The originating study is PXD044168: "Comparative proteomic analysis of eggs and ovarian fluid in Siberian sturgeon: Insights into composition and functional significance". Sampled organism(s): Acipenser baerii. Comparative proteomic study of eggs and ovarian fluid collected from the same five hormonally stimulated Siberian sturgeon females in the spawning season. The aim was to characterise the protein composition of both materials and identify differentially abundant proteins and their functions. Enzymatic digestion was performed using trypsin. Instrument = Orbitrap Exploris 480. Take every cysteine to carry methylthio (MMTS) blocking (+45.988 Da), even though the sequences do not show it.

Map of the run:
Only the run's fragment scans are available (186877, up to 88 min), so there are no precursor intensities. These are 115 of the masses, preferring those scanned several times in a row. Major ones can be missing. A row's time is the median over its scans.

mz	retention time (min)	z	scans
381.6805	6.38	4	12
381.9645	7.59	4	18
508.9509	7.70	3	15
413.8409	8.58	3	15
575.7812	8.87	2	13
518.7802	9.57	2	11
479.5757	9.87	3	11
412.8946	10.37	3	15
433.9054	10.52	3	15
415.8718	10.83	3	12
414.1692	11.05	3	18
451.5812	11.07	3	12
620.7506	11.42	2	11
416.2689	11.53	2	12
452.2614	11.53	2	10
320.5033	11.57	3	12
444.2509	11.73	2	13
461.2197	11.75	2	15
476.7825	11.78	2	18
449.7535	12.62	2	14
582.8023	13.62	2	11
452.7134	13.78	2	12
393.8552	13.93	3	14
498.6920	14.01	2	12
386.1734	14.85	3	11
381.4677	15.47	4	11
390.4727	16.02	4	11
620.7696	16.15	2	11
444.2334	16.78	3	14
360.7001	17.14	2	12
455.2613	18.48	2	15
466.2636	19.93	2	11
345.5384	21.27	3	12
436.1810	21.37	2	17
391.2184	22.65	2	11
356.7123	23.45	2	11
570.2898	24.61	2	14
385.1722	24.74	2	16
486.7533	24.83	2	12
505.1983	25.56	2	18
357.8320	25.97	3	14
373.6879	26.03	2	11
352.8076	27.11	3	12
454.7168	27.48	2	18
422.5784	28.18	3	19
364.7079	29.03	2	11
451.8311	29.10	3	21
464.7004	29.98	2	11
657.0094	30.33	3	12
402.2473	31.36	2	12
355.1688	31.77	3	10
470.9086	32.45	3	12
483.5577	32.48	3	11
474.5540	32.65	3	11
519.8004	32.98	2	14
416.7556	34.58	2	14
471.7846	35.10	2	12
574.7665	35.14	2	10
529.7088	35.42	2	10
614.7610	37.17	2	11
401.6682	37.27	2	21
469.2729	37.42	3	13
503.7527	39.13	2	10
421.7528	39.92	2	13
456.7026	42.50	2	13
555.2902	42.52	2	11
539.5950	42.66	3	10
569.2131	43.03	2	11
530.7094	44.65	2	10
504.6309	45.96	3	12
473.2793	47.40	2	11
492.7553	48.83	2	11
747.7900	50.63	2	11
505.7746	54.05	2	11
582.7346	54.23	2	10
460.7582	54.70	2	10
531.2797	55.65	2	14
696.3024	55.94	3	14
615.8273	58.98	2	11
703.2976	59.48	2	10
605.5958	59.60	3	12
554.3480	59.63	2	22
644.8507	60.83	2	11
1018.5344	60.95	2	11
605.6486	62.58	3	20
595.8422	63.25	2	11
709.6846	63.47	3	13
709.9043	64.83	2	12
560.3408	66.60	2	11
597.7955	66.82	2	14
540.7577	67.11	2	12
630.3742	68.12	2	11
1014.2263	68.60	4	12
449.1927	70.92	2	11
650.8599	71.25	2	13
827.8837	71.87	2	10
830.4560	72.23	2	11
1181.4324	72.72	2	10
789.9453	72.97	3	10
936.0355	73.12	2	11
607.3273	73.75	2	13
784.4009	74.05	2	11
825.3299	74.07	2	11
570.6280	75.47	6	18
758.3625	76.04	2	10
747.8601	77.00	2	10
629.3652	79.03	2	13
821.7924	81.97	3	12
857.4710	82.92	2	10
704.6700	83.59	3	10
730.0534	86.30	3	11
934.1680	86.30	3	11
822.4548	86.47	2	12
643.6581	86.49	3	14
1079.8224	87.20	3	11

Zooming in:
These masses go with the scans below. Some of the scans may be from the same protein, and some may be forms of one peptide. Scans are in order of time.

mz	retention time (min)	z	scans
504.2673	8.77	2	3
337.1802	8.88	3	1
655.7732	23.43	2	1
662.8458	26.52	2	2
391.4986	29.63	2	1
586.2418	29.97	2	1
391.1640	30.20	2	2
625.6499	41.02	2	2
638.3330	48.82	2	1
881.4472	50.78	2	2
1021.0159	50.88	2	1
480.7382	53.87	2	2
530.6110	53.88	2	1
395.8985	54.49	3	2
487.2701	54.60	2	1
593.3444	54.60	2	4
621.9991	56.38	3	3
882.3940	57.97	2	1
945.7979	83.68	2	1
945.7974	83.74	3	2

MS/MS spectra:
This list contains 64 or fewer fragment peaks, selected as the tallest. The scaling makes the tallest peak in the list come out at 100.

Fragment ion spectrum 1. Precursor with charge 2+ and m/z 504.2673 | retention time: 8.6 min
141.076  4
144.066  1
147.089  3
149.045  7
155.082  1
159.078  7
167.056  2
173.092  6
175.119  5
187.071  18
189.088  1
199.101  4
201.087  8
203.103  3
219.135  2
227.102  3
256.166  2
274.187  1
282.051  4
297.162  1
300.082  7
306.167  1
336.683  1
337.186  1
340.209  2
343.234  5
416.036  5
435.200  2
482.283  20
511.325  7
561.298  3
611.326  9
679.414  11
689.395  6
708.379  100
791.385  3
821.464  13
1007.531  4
Interpreted peaks:
708.379  y6
482.283  y4
187.071  b2
821.464  y7
611.326  y5
159.078  a2
175.119  y1
1007.531  precursor
227.102  int PE
435.200  int PEHA
306.167  y5^2
274.187  y2
297.162  y5-H2O^2
Ranked matches:
#1 GELPEHAVR [confident, 99%]
Source protein: Bifunctional purine biosynthesis protein ATIC (EOD39_3103, A0A444UQ33, Acipenser ruthenus)

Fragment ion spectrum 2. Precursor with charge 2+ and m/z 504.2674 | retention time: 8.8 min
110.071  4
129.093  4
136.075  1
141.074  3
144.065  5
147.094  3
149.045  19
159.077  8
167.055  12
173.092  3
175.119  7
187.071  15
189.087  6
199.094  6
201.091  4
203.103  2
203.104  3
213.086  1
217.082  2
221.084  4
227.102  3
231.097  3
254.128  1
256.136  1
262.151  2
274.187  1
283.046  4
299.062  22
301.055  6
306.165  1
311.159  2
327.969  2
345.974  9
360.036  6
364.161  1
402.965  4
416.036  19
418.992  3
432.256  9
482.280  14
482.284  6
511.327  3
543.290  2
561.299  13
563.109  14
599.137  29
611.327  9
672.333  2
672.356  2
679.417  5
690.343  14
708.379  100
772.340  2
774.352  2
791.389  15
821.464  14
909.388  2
Same precursor as scan 1 and at about the same time. Shared peaks include that scan's b2, y1, y2, y4, y5, y5^2, y6 and y7.
Interpreted peaks:
708.379  y6
187.071  b2
821.464  y7
611.327  y5
159.077  a2
175.119  y1
482.284  y4
110.071  Imm-H
364.161  int PEH
306.165  y5^2
274.187  y2
Ranked matches:
#1 GELPEHAVR [confident, 99%]
Source protein: Bifunctional purine biosynthesis protein ATIC (EOD39_3103, A0A444UQ33, Acipenser ruthenus)

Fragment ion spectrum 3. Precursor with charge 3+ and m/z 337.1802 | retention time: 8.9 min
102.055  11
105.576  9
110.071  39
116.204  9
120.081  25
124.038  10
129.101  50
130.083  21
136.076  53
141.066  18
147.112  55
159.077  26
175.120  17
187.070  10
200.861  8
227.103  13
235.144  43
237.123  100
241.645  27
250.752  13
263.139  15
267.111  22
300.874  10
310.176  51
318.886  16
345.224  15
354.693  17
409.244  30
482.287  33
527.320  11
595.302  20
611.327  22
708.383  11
Interpreted peaks:
110.071  Imm-H
482.287  y4
241.645  y4^2
159.077  a2
611.327  y5
175.120  y1
354.693  y6^2
345.224  y3
708.383  y6
102.055  Imm-E
187.070  b2
Ranked matches:
#1 GELPEHAVR at M+2 [fairly confident, 90%]
Source protein: Bifunctional purine biosynthesis protein ATIC (EOD39_3103, A0A444UQ33, Acipenser ruthenus)

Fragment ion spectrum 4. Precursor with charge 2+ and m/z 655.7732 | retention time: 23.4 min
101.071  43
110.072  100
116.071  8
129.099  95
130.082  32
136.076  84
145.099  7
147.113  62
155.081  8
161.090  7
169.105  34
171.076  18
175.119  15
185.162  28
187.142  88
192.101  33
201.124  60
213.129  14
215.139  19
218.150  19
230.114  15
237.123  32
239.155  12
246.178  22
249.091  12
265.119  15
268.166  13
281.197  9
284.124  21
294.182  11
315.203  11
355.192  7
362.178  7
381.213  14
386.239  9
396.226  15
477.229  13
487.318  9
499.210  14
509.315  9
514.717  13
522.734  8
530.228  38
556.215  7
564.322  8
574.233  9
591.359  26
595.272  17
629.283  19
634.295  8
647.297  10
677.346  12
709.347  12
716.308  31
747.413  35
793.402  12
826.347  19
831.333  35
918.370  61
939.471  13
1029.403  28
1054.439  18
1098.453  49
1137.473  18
Interpreted peaks:
136.076  Imm-Y
147.113  y1
918.370  y8
201.124  y2-NH3
101.071  Imm-Q
831.333  y7
237.123  a2
716.308  y6
1029.403  y9-NH3
218.150  y2
629.283  y5
265.119  b2
381.213  y3
514.717  y9-H2O^2
574.233  y10^2
Ranked matches:
#1 YTQSN(deam)SVCYAK [confident, 99%]
Source protein: Bifunctional purine biosynthesis protein ATIC (EOD39_3103, A0A444UQ33, Acipenser ruthenus)

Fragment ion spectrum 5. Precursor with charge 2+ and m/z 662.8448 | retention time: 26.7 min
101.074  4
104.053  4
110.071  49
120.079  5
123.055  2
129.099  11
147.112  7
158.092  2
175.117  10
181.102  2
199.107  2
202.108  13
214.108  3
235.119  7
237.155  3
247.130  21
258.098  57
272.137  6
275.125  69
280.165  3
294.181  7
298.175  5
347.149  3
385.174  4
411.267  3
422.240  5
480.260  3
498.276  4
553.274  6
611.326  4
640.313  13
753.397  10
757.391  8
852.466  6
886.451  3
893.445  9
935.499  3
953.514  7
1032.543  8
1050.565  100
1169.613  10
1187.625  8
Interpreted peaks:
1050.565  y9
275.125  b2
110.071  Imm-H
247.130  a2
640.313  y5
753.397  y6
1169.613  y10-H2O
1187.625  y10
953.514  y8
235.119  int HP
147.112  y1
294.181  y2
852.466  y7
120.079  Imm-F
298.175  int PTV
422.240  y3
104.053  Imm-M
280.165  int PTV-H2O
935.499  y8-H2O
199.107  int PT
Ranked matches:
#1 HHPTVLSMQFK [confident, 99%]
Source protein: Bifunctional purine biosynthesis protein ATIC (EOD39_3103, A0A444UQ33, Acipenser ruthenus)

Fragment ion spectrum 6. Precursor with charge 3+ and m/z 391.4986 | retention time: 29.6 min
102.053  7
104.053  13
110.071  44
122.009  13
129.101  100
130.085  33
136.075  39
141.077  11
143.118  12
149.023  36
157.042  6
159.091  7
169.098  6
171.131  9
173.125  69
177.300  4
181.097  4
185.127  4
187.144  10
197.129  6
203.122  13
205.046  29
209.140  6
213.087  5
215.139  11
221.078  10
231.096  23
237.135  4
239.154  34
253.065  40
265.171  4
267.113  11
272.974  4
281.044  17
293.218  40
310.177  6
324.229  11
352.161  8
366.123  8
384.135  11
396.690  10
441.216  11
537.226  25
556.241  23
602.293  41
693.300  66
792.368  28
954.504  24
Interpreted peaks:
129.101  y1-H2O
693.300  y5
110.071  Imm-H
136.075  Imm-Y
130.085  y1-NH3
792.368  y6
556.241  y4
104.053  Imm-M
441.216  y3
384.135  int HDM
221.078  a2
396.690  y6^2
352.161  int VHD
310.177  y2
Ranked matches:
#1 VCMVHDMYK at M+1 [confident, 99%]
Source protein: Bifunctional purine biosynthesis protein ATIC (EOD39_3103, A0A444UQ33, Acipenser ruthenus)

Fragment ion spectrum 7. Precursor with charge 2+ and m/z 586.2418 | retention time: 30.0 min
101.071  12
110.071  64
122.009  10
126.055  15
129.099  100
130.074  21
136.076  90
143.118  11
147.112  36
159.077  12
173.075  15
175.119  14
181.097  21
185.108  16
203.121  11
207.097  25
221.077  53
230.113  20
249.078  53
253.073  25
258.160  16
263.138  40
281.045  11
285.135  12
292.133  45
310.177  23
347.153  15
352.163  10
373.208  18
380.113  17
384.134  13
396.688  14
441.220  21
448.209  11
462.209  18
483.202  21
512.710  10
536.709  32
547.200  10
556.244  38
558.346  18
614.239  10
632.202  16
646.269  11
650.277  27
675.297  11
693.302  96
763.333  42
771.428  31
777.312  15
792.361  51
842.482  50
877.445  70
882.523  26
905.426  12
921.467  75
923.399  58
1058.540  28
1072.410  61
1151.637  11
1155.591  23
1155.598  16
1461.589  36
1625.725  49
Interpreted peaks:
693.302  y5
136.076  Imm-Y
110.071  Imm-H
1072.410  y8
923.399  y7
221.077  a2
792.361  y6
556.244  y4
147.112  y1
536.709  y8^2
310.177  y2
483.202  int MVHD
441.220  y3
462.209  y7^2
380.113  b3
347.153  y5^2
396.688  y6^2
384.134  int HDM
675.297  y5-H2O
352.163  int VHD
547.200  int HDMY
Ranked matches:
#1 VCMVHDMYK [confident, 99%]
Source protein: Bifunctional purine biosynthesis protein ATIC (EOD39_3103, A0A444UQ33, Acipenser ruthenus)

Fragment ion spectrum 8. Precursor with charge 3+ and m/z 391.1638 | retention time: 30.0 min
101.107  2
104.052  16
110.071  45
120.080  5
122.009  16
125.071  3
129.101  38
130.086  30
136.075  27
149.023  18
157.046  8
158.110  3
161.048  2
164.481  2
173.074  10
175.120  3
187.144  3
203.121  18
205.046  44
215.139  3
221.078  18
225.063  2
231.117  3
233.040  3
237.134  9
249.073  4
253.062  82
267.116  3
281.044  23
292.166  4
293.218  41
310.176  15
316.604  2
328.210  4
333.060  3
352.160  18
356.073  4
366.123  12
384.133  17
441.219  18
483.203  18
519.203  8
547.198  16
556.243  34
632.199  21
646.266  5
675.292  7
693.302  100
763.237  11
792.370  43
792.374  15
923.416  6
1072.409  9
The same neutral mass as scan 7, in a different charge state and at about the same time. Recurring here: scan 7's y2, y3, y4, y5, y6, y7 and y8.
Interpreted peaks:
693.302  y5
110.071  Imm-H
792.370  y6
129.101  y1-H2O
556.243  y4
130.086  y1-NH3
136.075  Imm-Y
281.044  int CM
203.121  int MV-CO
352.160  int VHD
441.219  y3
483.203  int MVHD
221.078  a2
384.133  int HDM
547.198  int HDMY
104.052  Imm-M
310.176  y2
1072.409  y8
237.134  int VH
675.292  y5-H2O
923.416  y7
292.166  y2-H2O
249.073  b2
231.117  int MV
101.107  Imm-K
Ranked matches:
#1 VCMVHDMYK [confident, 99%]
Source protein: Bifunctional purine biosynthesis protein ATIC (EOD39_3103, A0A444UQ33, Acipenser ruthenus)

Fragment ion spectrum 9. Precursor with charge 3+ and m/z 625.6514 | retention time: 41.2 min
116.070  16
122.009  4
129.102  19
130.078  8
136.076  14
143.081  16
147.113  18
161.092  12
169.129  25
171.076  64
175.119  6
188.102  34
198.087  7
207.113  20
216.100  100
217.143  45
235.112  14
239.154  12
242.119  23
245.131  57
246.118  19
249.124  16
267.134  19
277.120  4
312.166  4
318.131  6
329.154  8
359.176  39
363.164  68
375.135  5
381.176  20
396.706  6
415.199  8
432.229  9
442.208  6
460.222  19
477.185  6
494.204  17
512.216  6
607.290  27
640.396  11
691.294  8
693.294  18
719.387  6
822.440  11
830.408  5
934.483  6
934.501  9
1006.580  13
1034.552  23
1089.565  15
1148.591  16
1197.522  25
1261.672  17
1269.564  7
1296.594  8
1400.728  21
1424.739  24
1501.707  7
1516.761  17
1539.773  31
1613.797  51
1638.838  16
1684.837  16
Interpreted peaks: nothing assigned
Ranked matches: no reliable match

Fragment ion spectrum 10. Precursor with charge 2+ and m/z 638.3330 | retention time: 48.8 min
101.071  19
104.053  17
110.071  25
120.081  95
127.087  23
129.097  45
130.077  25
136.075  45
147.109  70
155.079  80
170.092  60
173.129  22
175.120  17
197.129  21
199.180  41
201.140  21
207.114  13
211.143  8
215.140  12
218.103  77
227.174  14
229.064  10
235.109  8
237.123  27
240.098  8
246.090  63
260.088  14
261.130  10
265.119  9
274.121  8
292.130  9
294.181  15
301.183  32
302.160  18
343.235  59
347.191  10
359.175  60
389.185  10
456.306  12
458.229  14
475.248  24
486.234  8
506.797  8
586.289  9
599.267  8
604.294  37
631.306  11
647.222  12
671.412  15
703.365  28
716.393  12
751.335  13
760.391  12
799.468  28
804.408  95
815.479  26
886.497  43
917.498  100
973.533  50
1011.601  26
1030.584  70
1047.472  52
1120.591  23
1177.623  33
Interpreted peaks:
917.498  y8
804.408  y7
1030.584  y9
246.090  b2
359.175  b3
604.294  y5
703.365  y6
475.248  y4
101.071  Imm-Q
104.053  Imm-M
458.229  y4-NH3
229.064  b2-NH3
347.191  y3
586.289  y5-H2O
506.797  y9-H2O^2
Ranked matches:
#1 NMLLTVEQEAK [confident, 99%]
Source protein: Large ribosomal subunit protein uL29m (EOD39_0597, A0A444TZ74, Acipenser ruthenus)

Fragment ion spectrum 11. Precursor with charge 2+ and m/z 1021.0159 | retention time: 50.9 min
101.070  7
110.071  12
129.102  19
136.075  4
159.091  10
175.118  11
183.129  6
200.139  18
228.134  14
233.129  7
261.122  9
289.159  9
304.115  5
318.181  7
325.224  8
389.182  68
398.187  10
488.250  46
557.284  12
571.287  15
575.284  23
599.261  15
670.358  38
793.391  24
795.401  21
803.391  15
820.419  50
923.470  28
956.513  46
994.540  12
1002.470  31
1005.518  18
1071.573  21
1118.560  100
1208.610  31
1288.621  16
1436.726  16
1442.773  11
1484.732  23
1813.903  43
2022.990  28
Interpreted peaks: nothing assigned
Ranked matches: no confident match

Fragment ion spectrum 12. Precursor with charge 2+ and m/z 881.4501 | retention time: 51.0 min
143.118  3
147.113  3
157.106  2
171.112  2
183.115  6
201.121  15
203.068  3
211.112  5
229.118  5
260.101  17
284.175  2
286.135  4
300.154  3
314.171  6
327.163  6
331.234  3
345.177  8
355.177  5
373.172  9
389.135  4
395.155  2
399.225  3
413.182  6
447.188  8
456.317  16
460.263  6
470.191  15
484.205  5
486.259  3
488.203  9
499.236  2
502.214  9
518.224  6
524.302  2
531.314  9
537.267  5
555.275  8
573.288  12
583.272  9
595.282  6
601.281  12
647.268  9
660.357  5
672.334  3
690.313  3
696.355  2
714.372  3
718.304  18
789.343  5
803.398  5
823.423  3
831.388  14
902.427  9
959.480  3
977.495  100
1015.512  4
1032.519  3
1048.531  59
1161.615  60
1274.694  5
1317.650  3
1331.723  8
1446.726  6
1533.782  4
Interpreted peaks:
977.495  y9
1161.615  y11
1048.531  y10
201.121  a2
470.191  b5-H2O
601.281  b6
573.288  a6
373.172  int SDGI
488.203  b5
583.272  b6-H2O
647.268  int PGYEAE
531.314  y5
447.188  int PGYE
1331.723  y13
314.171  int EAL
518.224  int PGYEA
660.357  y6
229.118  b2
1274.694  y12
1533.782  y15
331.234  y3
959.480  y9-H2O
143.118  int GI-CO
399.225  int DGII
203.068  int SD
823.423  y7
147.113  y1
714.372  b7
696.355  b7-H2O
171.112  int GI
Ranked matches:
#1 EVSDGIIAPGYEAEALK [confident, 99%]
Source protein: Bifunctional purine biosynthesis protein ATIC (EOD39_3103, A0A444UQ33, Acipenser ruthenus)

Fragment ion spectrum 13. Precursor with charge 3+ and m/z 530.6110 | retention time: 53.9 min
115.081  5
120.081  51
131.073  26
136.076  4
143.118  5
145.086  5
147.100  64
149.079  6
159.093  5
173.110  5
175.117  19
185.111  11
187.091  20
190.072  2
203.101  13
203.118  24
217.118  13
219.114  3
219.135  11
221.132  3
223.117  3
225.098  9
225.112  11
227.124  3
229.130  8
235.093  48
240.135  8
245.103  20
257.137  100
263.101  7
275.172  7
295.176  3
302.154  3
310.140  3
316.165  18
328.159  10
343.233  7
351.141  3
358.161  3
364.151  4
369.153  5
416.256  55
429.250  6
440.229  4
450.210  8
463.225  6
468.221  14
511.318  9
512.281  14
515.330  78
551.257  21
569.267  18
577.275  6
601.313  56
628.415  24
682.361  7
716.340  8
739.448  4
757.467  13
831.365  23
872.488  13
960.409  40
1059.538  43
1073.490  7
Interpreted peaks:
515.330  y5
416.256  y4
120.081  Imm-F
960.409  b9
628.415  y6
831.365  b8
551.257  b6-H2O
175.117  y1
569.267  b6
468.221  b5
757.467  y7
872.488  y8
225.098  b2
716.340  b7
450.210  b5-H2O
229.130  y2-NH3
1073.490  b10
263.101  int FD
682.361  y13^2
369.153  b4
739.448  y7-H2O
364.151  int TFD
440.229  a5
351.141  b4-H2O
358.161  int DEI
Ranked matches:
#1 HSGSVTFDEIVAVAR at M+2 [confident, 99%]
Source protein: Large ribosomal subunit protein uL11 (RPL12, A0AAD8CQW9, Acipenser oxyrinchus)

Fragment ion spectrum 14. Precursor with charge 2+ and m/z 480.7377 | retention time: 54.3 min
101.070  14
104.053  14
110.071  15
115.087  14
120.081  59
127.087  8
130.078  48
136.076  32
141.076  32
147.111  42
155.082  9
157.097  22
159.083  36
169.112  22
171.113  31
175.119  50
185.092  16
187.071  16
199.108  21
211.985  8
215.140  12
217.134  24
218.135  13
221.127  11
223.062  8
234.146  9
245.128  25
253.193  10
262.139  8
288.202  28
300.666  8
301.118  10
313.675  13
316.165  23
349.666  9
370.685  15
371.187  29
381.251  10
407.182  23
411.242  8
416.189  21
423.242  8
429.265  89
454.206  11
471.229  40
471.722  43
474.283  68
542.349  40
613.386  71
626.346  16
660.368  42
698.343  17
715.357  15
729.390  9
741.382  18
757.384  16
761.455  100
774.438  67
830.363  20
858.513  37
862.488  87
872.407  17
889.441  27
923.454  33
Interpreted peaks:
474.283  y3
175.119  y1
660.368  y4
288.202  y2
889.441  y6
872.407  y6-NH3
187.071  b2
757.384  y5-NH3
301.118  b3
Ranked matches:
#1 AN(deam)NWWLR [confident, 98%]
Source protein: Bifunctional purine biosynthesis protein ATIC (EOD39_3103, A0A444UQ33, Acipenser ruthenus)

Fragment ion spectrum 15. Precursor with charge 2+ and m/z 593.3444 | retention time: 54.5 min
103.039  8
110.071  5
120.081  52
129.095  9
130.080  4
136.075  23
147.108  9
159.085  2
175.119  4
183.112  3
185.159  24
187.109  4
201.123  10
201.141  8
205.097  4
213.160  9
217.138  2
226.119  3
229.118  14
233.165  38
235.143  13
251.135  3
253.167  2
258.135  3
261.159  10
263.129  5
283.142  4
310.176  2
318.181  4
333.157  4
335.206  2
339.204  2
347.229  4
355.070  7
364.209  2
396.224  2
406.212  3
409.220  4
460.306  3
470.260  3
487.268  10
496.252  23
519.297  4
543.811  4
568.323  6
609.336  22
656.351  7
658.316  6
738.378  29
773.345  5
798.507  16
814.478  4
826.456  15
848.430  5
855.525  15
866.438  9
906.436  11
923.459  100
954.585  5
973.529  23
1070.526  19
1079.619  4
Interpreted peaks:
120.081  Imm-F
973.529  y8
826.456  y7
487.268  y8^2
213.160  b2
656.351  y5
110.071  Imm-H
543.811  y9^2
519.297  y4
406.212  y3
Ranked matches:
#1 VLFGLHLMQK [confident, 99%]
Source protein: Bifunctional purine biosynthesis protein ATIC (EOD39_3103, A0A444UQ33, Acipenser ruthenus)
Another precursor seems to contribute: LFGQEISFSR (2+, m/z 592.31): y1 175.119, b2 261.159, b3 318.181, y3 409.220, y4 496.252, y5 609.336, y6 738.378, y7 866.438, y8 923.459, y9 1070.526

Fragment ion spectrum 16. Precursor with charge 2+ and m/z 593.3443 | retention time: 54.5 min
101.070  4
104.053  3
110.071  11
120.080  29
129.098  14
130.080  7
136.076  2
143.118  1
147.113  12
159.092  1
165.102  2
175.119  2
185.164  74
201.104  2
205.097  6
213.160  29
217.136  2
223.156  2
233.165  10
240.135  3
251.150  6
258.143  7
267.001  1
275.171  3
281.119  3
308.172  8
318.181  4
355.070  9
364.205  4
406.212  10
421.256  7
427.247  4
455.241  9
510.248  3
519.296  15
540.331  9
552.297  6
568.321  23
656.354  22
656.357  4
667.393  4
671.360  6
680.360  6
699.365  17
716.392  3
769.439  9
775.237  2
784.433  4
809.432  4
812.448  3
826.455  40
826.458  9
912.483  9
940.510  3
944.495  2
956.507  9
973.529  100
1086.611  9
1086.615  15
The same precursor as scan 15 and at about the same time. Recurring here: scan 15's b2, y3, y4, y5, y7 and y8.
Interpreted peaks:
973.529  y8
185.164  a2
120.080  Imm-F
213.160  b2
656.354  y5
519.296  y4
147.113  y1
110.071  Imm-H
406.212  y3
769.439  y6
455.241  int FGLH
1086.611  y9
826.458  y7
956.507  y8-NH3
308.172  int GLH
258.143  y2-NH3
421.256  int GLHL
205.097  int FG
251.150  int LH
809.432  y7-NH3
667.393  b6
101.070  Imm-Q
318.181  int LFG
104.053  Imm-M
275.171  y2
510.248  int HLMQ
223.156  int LH-CO
Ranked matches:
#1 VLFGLHLMQK [confident, 99%]
Source protein: Bifunctional purine biosynthesis protein ATIC (EOD39_3103, A0A444UQ33, Acipenser ruthenus)

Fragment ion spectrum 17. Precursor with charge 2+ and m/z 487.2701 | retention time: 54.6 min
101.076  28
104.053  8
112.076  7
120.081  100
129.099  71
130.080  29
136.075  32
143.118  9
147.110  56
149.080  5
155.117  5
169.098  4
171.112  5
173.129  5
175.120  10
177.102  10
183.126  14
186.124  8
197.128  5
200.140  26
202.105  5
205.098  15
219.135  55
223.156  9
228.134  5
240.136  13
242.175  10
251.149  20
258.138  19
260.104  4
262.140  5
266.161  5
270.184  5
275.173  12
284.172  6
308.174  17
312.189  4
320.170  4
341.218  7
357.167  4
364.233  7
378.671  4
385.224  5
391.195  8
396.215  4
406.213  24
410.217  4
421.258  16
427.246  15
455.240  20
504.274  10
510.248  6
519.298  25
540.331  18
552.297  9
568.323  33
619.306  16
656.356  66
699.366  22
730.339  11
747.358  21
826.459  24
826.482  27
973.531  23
Compared with scan 16, the neutral mass is about 212.15 Da lighter. The peaks in common include that scan's y2, y3, y4, y5 and y7. Moved by the same mass: that scan's b6 to 455.240 (b4 here).
Interpreted peaks:
120.081  Imm-F
656.356  y5
568.323  b5
519.298  y4
406.213  y3
826.459  y7
973.531  precursor
699.366  b6
455.240  b4
540.331  a5
308.174  int GLH
421.258  int GLHL
427.246  a4
205.098  b2
275.173  y2
177.102  a2
104.053  Imm-M
364.233  int LHL
510.248  int HLMQ
385.224  y6^2
320.170  y5-NH3^2
Ranked matches:
#1 FGLHLMQK [confident, 99%]
Source protein: Bifunctional purine biosynthesis protein ATIC (EOD39_3103, A0A444UQ33, Acipenser ruthenus)

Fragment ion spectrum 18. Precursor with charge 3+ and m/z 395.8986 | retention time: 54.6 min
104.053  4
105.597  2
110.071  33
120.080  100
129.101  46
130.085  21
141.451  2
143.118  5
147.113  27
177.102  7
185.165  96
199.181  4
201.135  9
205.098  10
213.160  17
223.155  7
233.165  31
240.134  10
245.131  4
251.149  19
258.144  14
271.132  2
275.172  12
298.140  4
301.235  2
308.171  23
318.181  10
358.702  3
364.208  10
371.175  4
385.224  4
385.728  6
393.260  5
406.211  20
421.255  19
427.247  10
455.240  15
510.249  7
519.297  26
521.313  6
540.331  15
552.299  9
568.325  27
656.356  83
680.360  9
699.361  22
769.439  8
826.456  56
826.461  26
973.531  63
Same neutral mass as scan 16, in a different charge state and at about the same time. Shared peaks include scan 16's y1, y2, y3, y4, y5, y6, y7 and y8.
Interpreted peaks:
120.080  Imm-F
185.165  a2
656.356  y5
973.531  y8
129.101  y1-H2O
110.071  Imm-H
147.113  y1
826.461  y7
519.297  y4
308.171  int GLH
130.085  y1-NH3
406.211  y3
251.149  int LH
421.255  int GLHL
213.160  b2
455.240  int FGLH
258.144  y2-NH3
275.172  y2
318.181  int LFG
205.098  int FG
769.439  y6
223.155  int LH-CO
177.102  int FG-CO
510.249  int HLMQ
385.224  y6^2
104.053  Imm-M
245.131  int LM
Ranked matches:
#1 VLFGLHLMQK [confident, 99%]
Source protein: Bifunctional purine biosynthesis protein ATIC (EOD39_3103, A0A444UQ33, Acipenser ruthenus)

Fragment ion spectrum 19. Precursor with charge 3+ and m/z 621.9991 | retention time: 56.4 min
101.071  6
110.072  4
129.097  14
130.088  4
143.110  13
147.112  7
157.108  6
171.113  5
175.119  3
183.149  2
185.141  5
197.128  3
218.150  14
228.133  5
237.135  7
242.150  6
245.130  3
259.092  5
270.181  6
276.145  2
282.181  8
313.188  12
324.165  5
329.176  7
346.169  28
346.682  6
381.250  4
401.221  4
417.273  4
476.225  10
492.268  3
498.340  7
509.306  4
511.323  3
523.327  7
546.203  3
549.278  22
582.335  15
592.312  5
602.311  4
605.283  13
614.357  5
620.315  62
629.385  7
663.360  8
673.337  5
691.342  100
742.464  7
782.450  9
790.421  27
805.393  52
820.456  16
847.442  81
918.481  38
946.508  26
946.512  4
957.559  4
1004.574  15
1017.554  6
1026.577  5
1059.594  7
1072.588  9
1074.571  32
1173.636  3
Interpreted peaks:
847.442  b10
620.315  b7
805.393  y7
918.481  y8
1074.571  y10
790.421  b9
549.278  b6
218.150  y2
605.283  y5
237.135  b2
1059.594  b12
147.112  y1
270.181  int GVL
1017.554  y9
242.150  int AAV
673.337  b8-H2O
324.165  b3
171.113  int AV
228.133  int AVG
259.092  int EE
110.072  Imm-H
602.311  b7-H2O
946.512  b11
130.088  y1-NH3
1173.636  y11
Ranked matches:
#1 HVSPAGAAVGVLLSEEEAK [confident, 99%]
Source protein: Bifunctional purine biosynthesis protein ATIC (EOD39_3103, A0A444UQ33, Acipenser ruthenus)

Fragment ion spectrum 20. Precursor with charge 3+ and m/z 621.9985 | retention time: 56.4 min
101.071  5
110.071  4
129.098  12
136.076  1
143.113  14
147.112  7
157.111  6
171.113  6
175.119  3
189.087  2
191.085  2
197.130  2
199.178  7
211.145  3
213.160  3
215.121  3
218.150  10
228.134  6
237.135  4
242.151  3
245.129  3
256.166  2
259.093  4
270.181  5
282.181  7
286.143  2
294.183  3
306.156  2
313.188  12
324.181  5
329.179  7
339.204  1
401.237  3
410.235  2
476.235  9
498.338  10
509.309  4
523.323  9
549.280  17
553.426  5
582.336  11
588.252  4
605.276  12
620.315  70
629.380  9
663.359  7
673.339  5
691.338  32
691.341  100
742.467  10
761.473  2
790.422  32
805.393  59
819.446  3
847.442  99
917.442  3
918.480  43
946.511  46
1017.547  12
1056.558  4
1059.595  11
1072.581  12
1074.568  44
The same precursor as scan 19 and at about the same time. Recurring here: that scan's b12, y1, y2, y5, y7, y8, y9 and y10.
Interpreted peaks:
847.442  b10
620.315  b7
805.393  y7
946.511  b11
1074.568  y10
918.480  y8
790.422  b9
549.280  b6
1017.547  y9
605.276  y5
1059.595  b12
218.150  y2
476.235  y4
147.112  y1
329.179  y3-H2O
171.113  int AV
228.134  int AVG
270.181  int GVL
673.339  b8-H2O
237.135  b2
1056.558  y10-H2O
588.252  y5-NH3
259.093  int EE
110.071  Imm-H
819.446  a10
213.160  int VL
242.151  int AAV
256.166  int VGV
306.156  b3-H2O
Ranked matches:
#1 HVSPAGAAVGVLLSEEEAK [confident, 99%]
Source protein: Bifunctional purine biosynthesis protein ATIC (EOD39_3103, A0A444UQ33, Acipenser ruthenus)

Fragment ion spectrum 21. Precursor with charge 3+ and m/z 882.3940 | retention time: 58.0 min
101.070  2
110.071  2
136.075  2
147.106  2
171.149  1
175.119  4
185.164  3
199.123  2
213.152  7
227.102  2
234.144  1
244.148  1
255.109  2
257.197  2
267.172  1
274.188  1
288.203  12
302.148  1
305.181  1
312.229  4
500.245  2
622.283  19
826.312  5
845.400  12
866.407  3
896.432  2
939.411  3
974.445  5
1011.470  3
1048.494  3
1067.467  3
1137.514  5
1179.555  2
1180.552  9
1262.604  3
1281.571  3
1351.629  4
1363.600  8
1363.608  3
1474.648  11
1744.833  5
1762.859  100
Interpreted peaks:
845.400  y7
1363.600  y11
974.445  y8
826.312  b7
1137.514  y9
175.119  y1
1281.571  b11
939.411  b8
1067.467  b9
227.102  b2-NH3
101.070  Imm-Q
136.075  Imm-Y
274.188  y2
Ranked matches:
#1 KN(deam)GNYCVLQVDPEYEPDETEVR at M+1 [fairly confident, 85%]
#2 another sequence or form [doubtful, 15%]
Source protein: Bifunctional purine biosynthesis protein ATIC (EOD39_3103, A0A444UQ33, Acipenser ruthenus)

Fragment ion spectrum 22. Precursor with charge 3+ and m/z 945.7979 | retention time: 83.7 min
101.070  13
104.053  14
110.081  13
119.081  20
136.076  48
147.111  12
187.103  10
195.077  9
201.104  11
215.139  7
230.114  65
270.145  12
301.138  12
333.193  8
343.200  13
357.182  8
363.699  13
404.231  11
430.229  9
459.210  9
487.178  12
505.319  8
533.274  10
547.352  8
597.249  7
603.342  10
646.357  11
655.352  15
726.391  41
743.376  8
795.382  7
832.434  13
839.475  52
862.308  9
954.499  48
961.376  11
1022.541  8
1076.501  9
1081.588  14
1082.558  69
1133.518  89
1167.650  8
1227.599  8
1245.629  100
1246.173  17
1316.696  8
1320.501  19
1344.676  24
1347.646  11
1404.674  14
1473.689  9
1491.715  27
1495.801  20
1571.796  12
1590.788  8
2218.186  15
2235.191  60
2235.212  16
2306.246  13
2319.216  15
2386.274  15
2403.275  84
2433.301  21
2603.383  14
Interpreted peaks:
1245.629  b11
1133.518  y10
1082.558  b10
839.475  b8
954.499  b9
136.076  Imm-Y
726.391  b7
1491.715  y14
1344.676  b12
655.352  b6
1404.674  y13
101.070  Imm-Q
832.434  y7
363.699  b7^2
147.111  y1
1571.796  b15-H2O
646.357  y5
404.231  y3
1347.646  y12
533.274  y4
1076.501  y9
1473.689  y14-H2O
1316.696  a12
333.193  y2
743.376  y6-H2O
1227.599  b11-H2O
1590.788  y15
357.182  b3
215.139  int TI
Ranked matches:
#1 RAEIANAIDQYVSGTIGEDADLEAWK [confident, 99%]
Source protein: Bifunctional purine biosynthesis protein ATIC (EOD39_3103, A0A444UQ33, Acipenser ruthenus)

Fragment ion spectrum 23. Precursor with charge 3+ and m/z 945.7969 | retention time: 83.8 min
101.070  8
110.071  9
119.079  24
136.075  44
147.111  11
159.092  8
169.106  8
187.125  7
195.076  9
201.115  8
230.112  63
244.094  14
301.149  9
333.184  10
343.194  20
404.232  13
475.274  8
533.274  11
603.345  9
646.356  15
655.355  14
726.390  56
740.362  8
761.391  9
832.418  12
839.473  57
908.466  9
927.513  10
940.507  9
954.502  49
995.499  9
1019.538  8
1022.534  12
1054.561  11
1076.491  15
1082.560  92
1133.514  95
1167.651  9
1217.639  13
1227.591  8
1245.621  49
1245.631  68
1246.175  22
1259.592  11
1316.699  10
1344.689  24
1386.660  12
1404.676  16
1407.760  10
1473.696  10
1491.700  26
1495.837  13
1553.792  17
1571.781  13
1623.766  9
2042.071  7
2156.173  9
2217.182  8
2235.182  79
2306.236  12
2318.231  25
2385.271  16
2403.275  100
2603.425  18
Same precursor as scan 22 and at about the same time. Recurring here: that scan's y3, y4, y5, y7, y9, y10, y13 and y14.
Interpreted peaks:
1133.514  y10
1082.560  b10
839.473  b8
726.390  b7
954.502  b9
1245.621  b11
136.075  Imm-Y
1491.700  y14
1344.689  b12
1404.676  y13
1076.491  y9
646.356  y5
655.355  b6
244.094  int DQ
1571.781  b15-H2O
404.232  y3
832.418  y7
1386.660  y13-H2O
147.111  y1
533.274  y4
1054.561  a10
1316.699  a12
1473.696  y14-H2O
761.391  y6
101.070  Imm-Q
159.092  Imm-W
Ranked matches:
#1 RAEIANAIDQYVSGTIGEDADLEAWK [confident, 99%]
Source protein: Bifunctional purine biosynthesis protein ATIC (EOD39_3103, A0A444UQ33, Acipenser ruthenus)

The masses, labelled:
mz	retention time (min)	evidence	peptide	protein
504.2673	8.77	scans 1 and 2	GELPEHAVR	Bifunctional purine biosynthesis protein ATIC (A0A444UQ33)
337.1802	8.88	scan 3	GELPEHAVR at M+2	Bifunctional purine biosynthesis protein ATIC (A0A444UQ33)
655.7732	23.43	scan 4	YTQSN(deam)SVCYAK	Bifunctional purine biosynthesis protein ATIC (A0A444UQ33)
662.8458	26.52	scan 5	HHPTVLSMQFK	Bifunctional purine biosynthesis protein ATIC (A0A444UQ33)
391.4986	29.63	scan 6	VCMVHDMYK at M+1	Bifunctional purine biosynthesis protein ATIC (A0A444UQ33)
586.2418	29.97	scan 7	VCMVHDMYK	Bifunctional purine biosynthesis protein ATIC (A0A444UQ33)
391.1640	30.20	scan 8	VCMVHDMYK	Bifunctional purine biosynthesis protein ATIC (A0A444UQ33)
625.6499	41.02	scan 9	unknown	-
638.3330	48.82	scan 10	NMLLTVEQEAK	Large ribosomal subunit protein uL29m (A0A444TZ74)
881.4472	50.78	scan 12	EVSDGIIAPGYEAEALK	Bifunctional purine biosynthesis protein ATIC (A0A444UQ33)
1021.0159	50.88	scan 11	unknown	-
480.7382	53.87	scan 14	AN(deam)NWWLR	Bifunctional purine biosynthesis protein ATIC (A0A444UQ33)
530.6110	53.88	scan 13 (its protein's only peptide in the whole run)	HSGSVTFDEIVAVAR at M+2	RPL12 (rests on one peptide)
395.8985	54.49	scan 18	VLFGLHLMQK	Bifunctional purine biosynthesis protein ATIC (A0A444UQ33)
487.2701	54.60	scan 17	FGLHLMQK	Bifunctional purine biosynthesis protein ATIC (A0A444UQ33)
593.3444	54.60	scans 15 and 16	VLFGLHLMQK	Bifunctional purine biosynthesis protein ATIC (A0A444UQ33)
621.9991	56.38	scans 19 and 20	HVSPAGAAVGVLLSEEEAK	Bifunctional purine biosynthesis protein ATIC (A0A444UQ33)
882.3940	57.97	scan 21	KN(deam)GNYCVLQVDPEYEPDETEVR at M+1	Bifunctional purine biosynthesis protein ATIC (A0A444UQ33)
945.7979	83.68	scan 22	RAEIANAIDQYVSGTIGEDADLEAWK	Bifunctional purine biosynthesis protein ATIC (A0A444UQ33)
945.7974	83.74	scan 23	RAEIANAIDQYVSGTIGEDADLEAWK	Bifunctional purine biosynthesis protein ATIC (A0A444UQ33)

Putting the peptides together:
- Scans 1, 2, 3, 4, 5, 6, 7, 8, 12, 14, 15, 16, 17, 18, 19, 20, 21, 22 and 23: 11 peptides of Bifunctional purine biosynthesis protein ATIC (EOD39_3103, A0A444UQ33, Acipenser ruthenus). These scans cover residues 279-306, 348-364, 370-401, 419-427, 438-448, 473-490 and 495-520 of its 603 residues.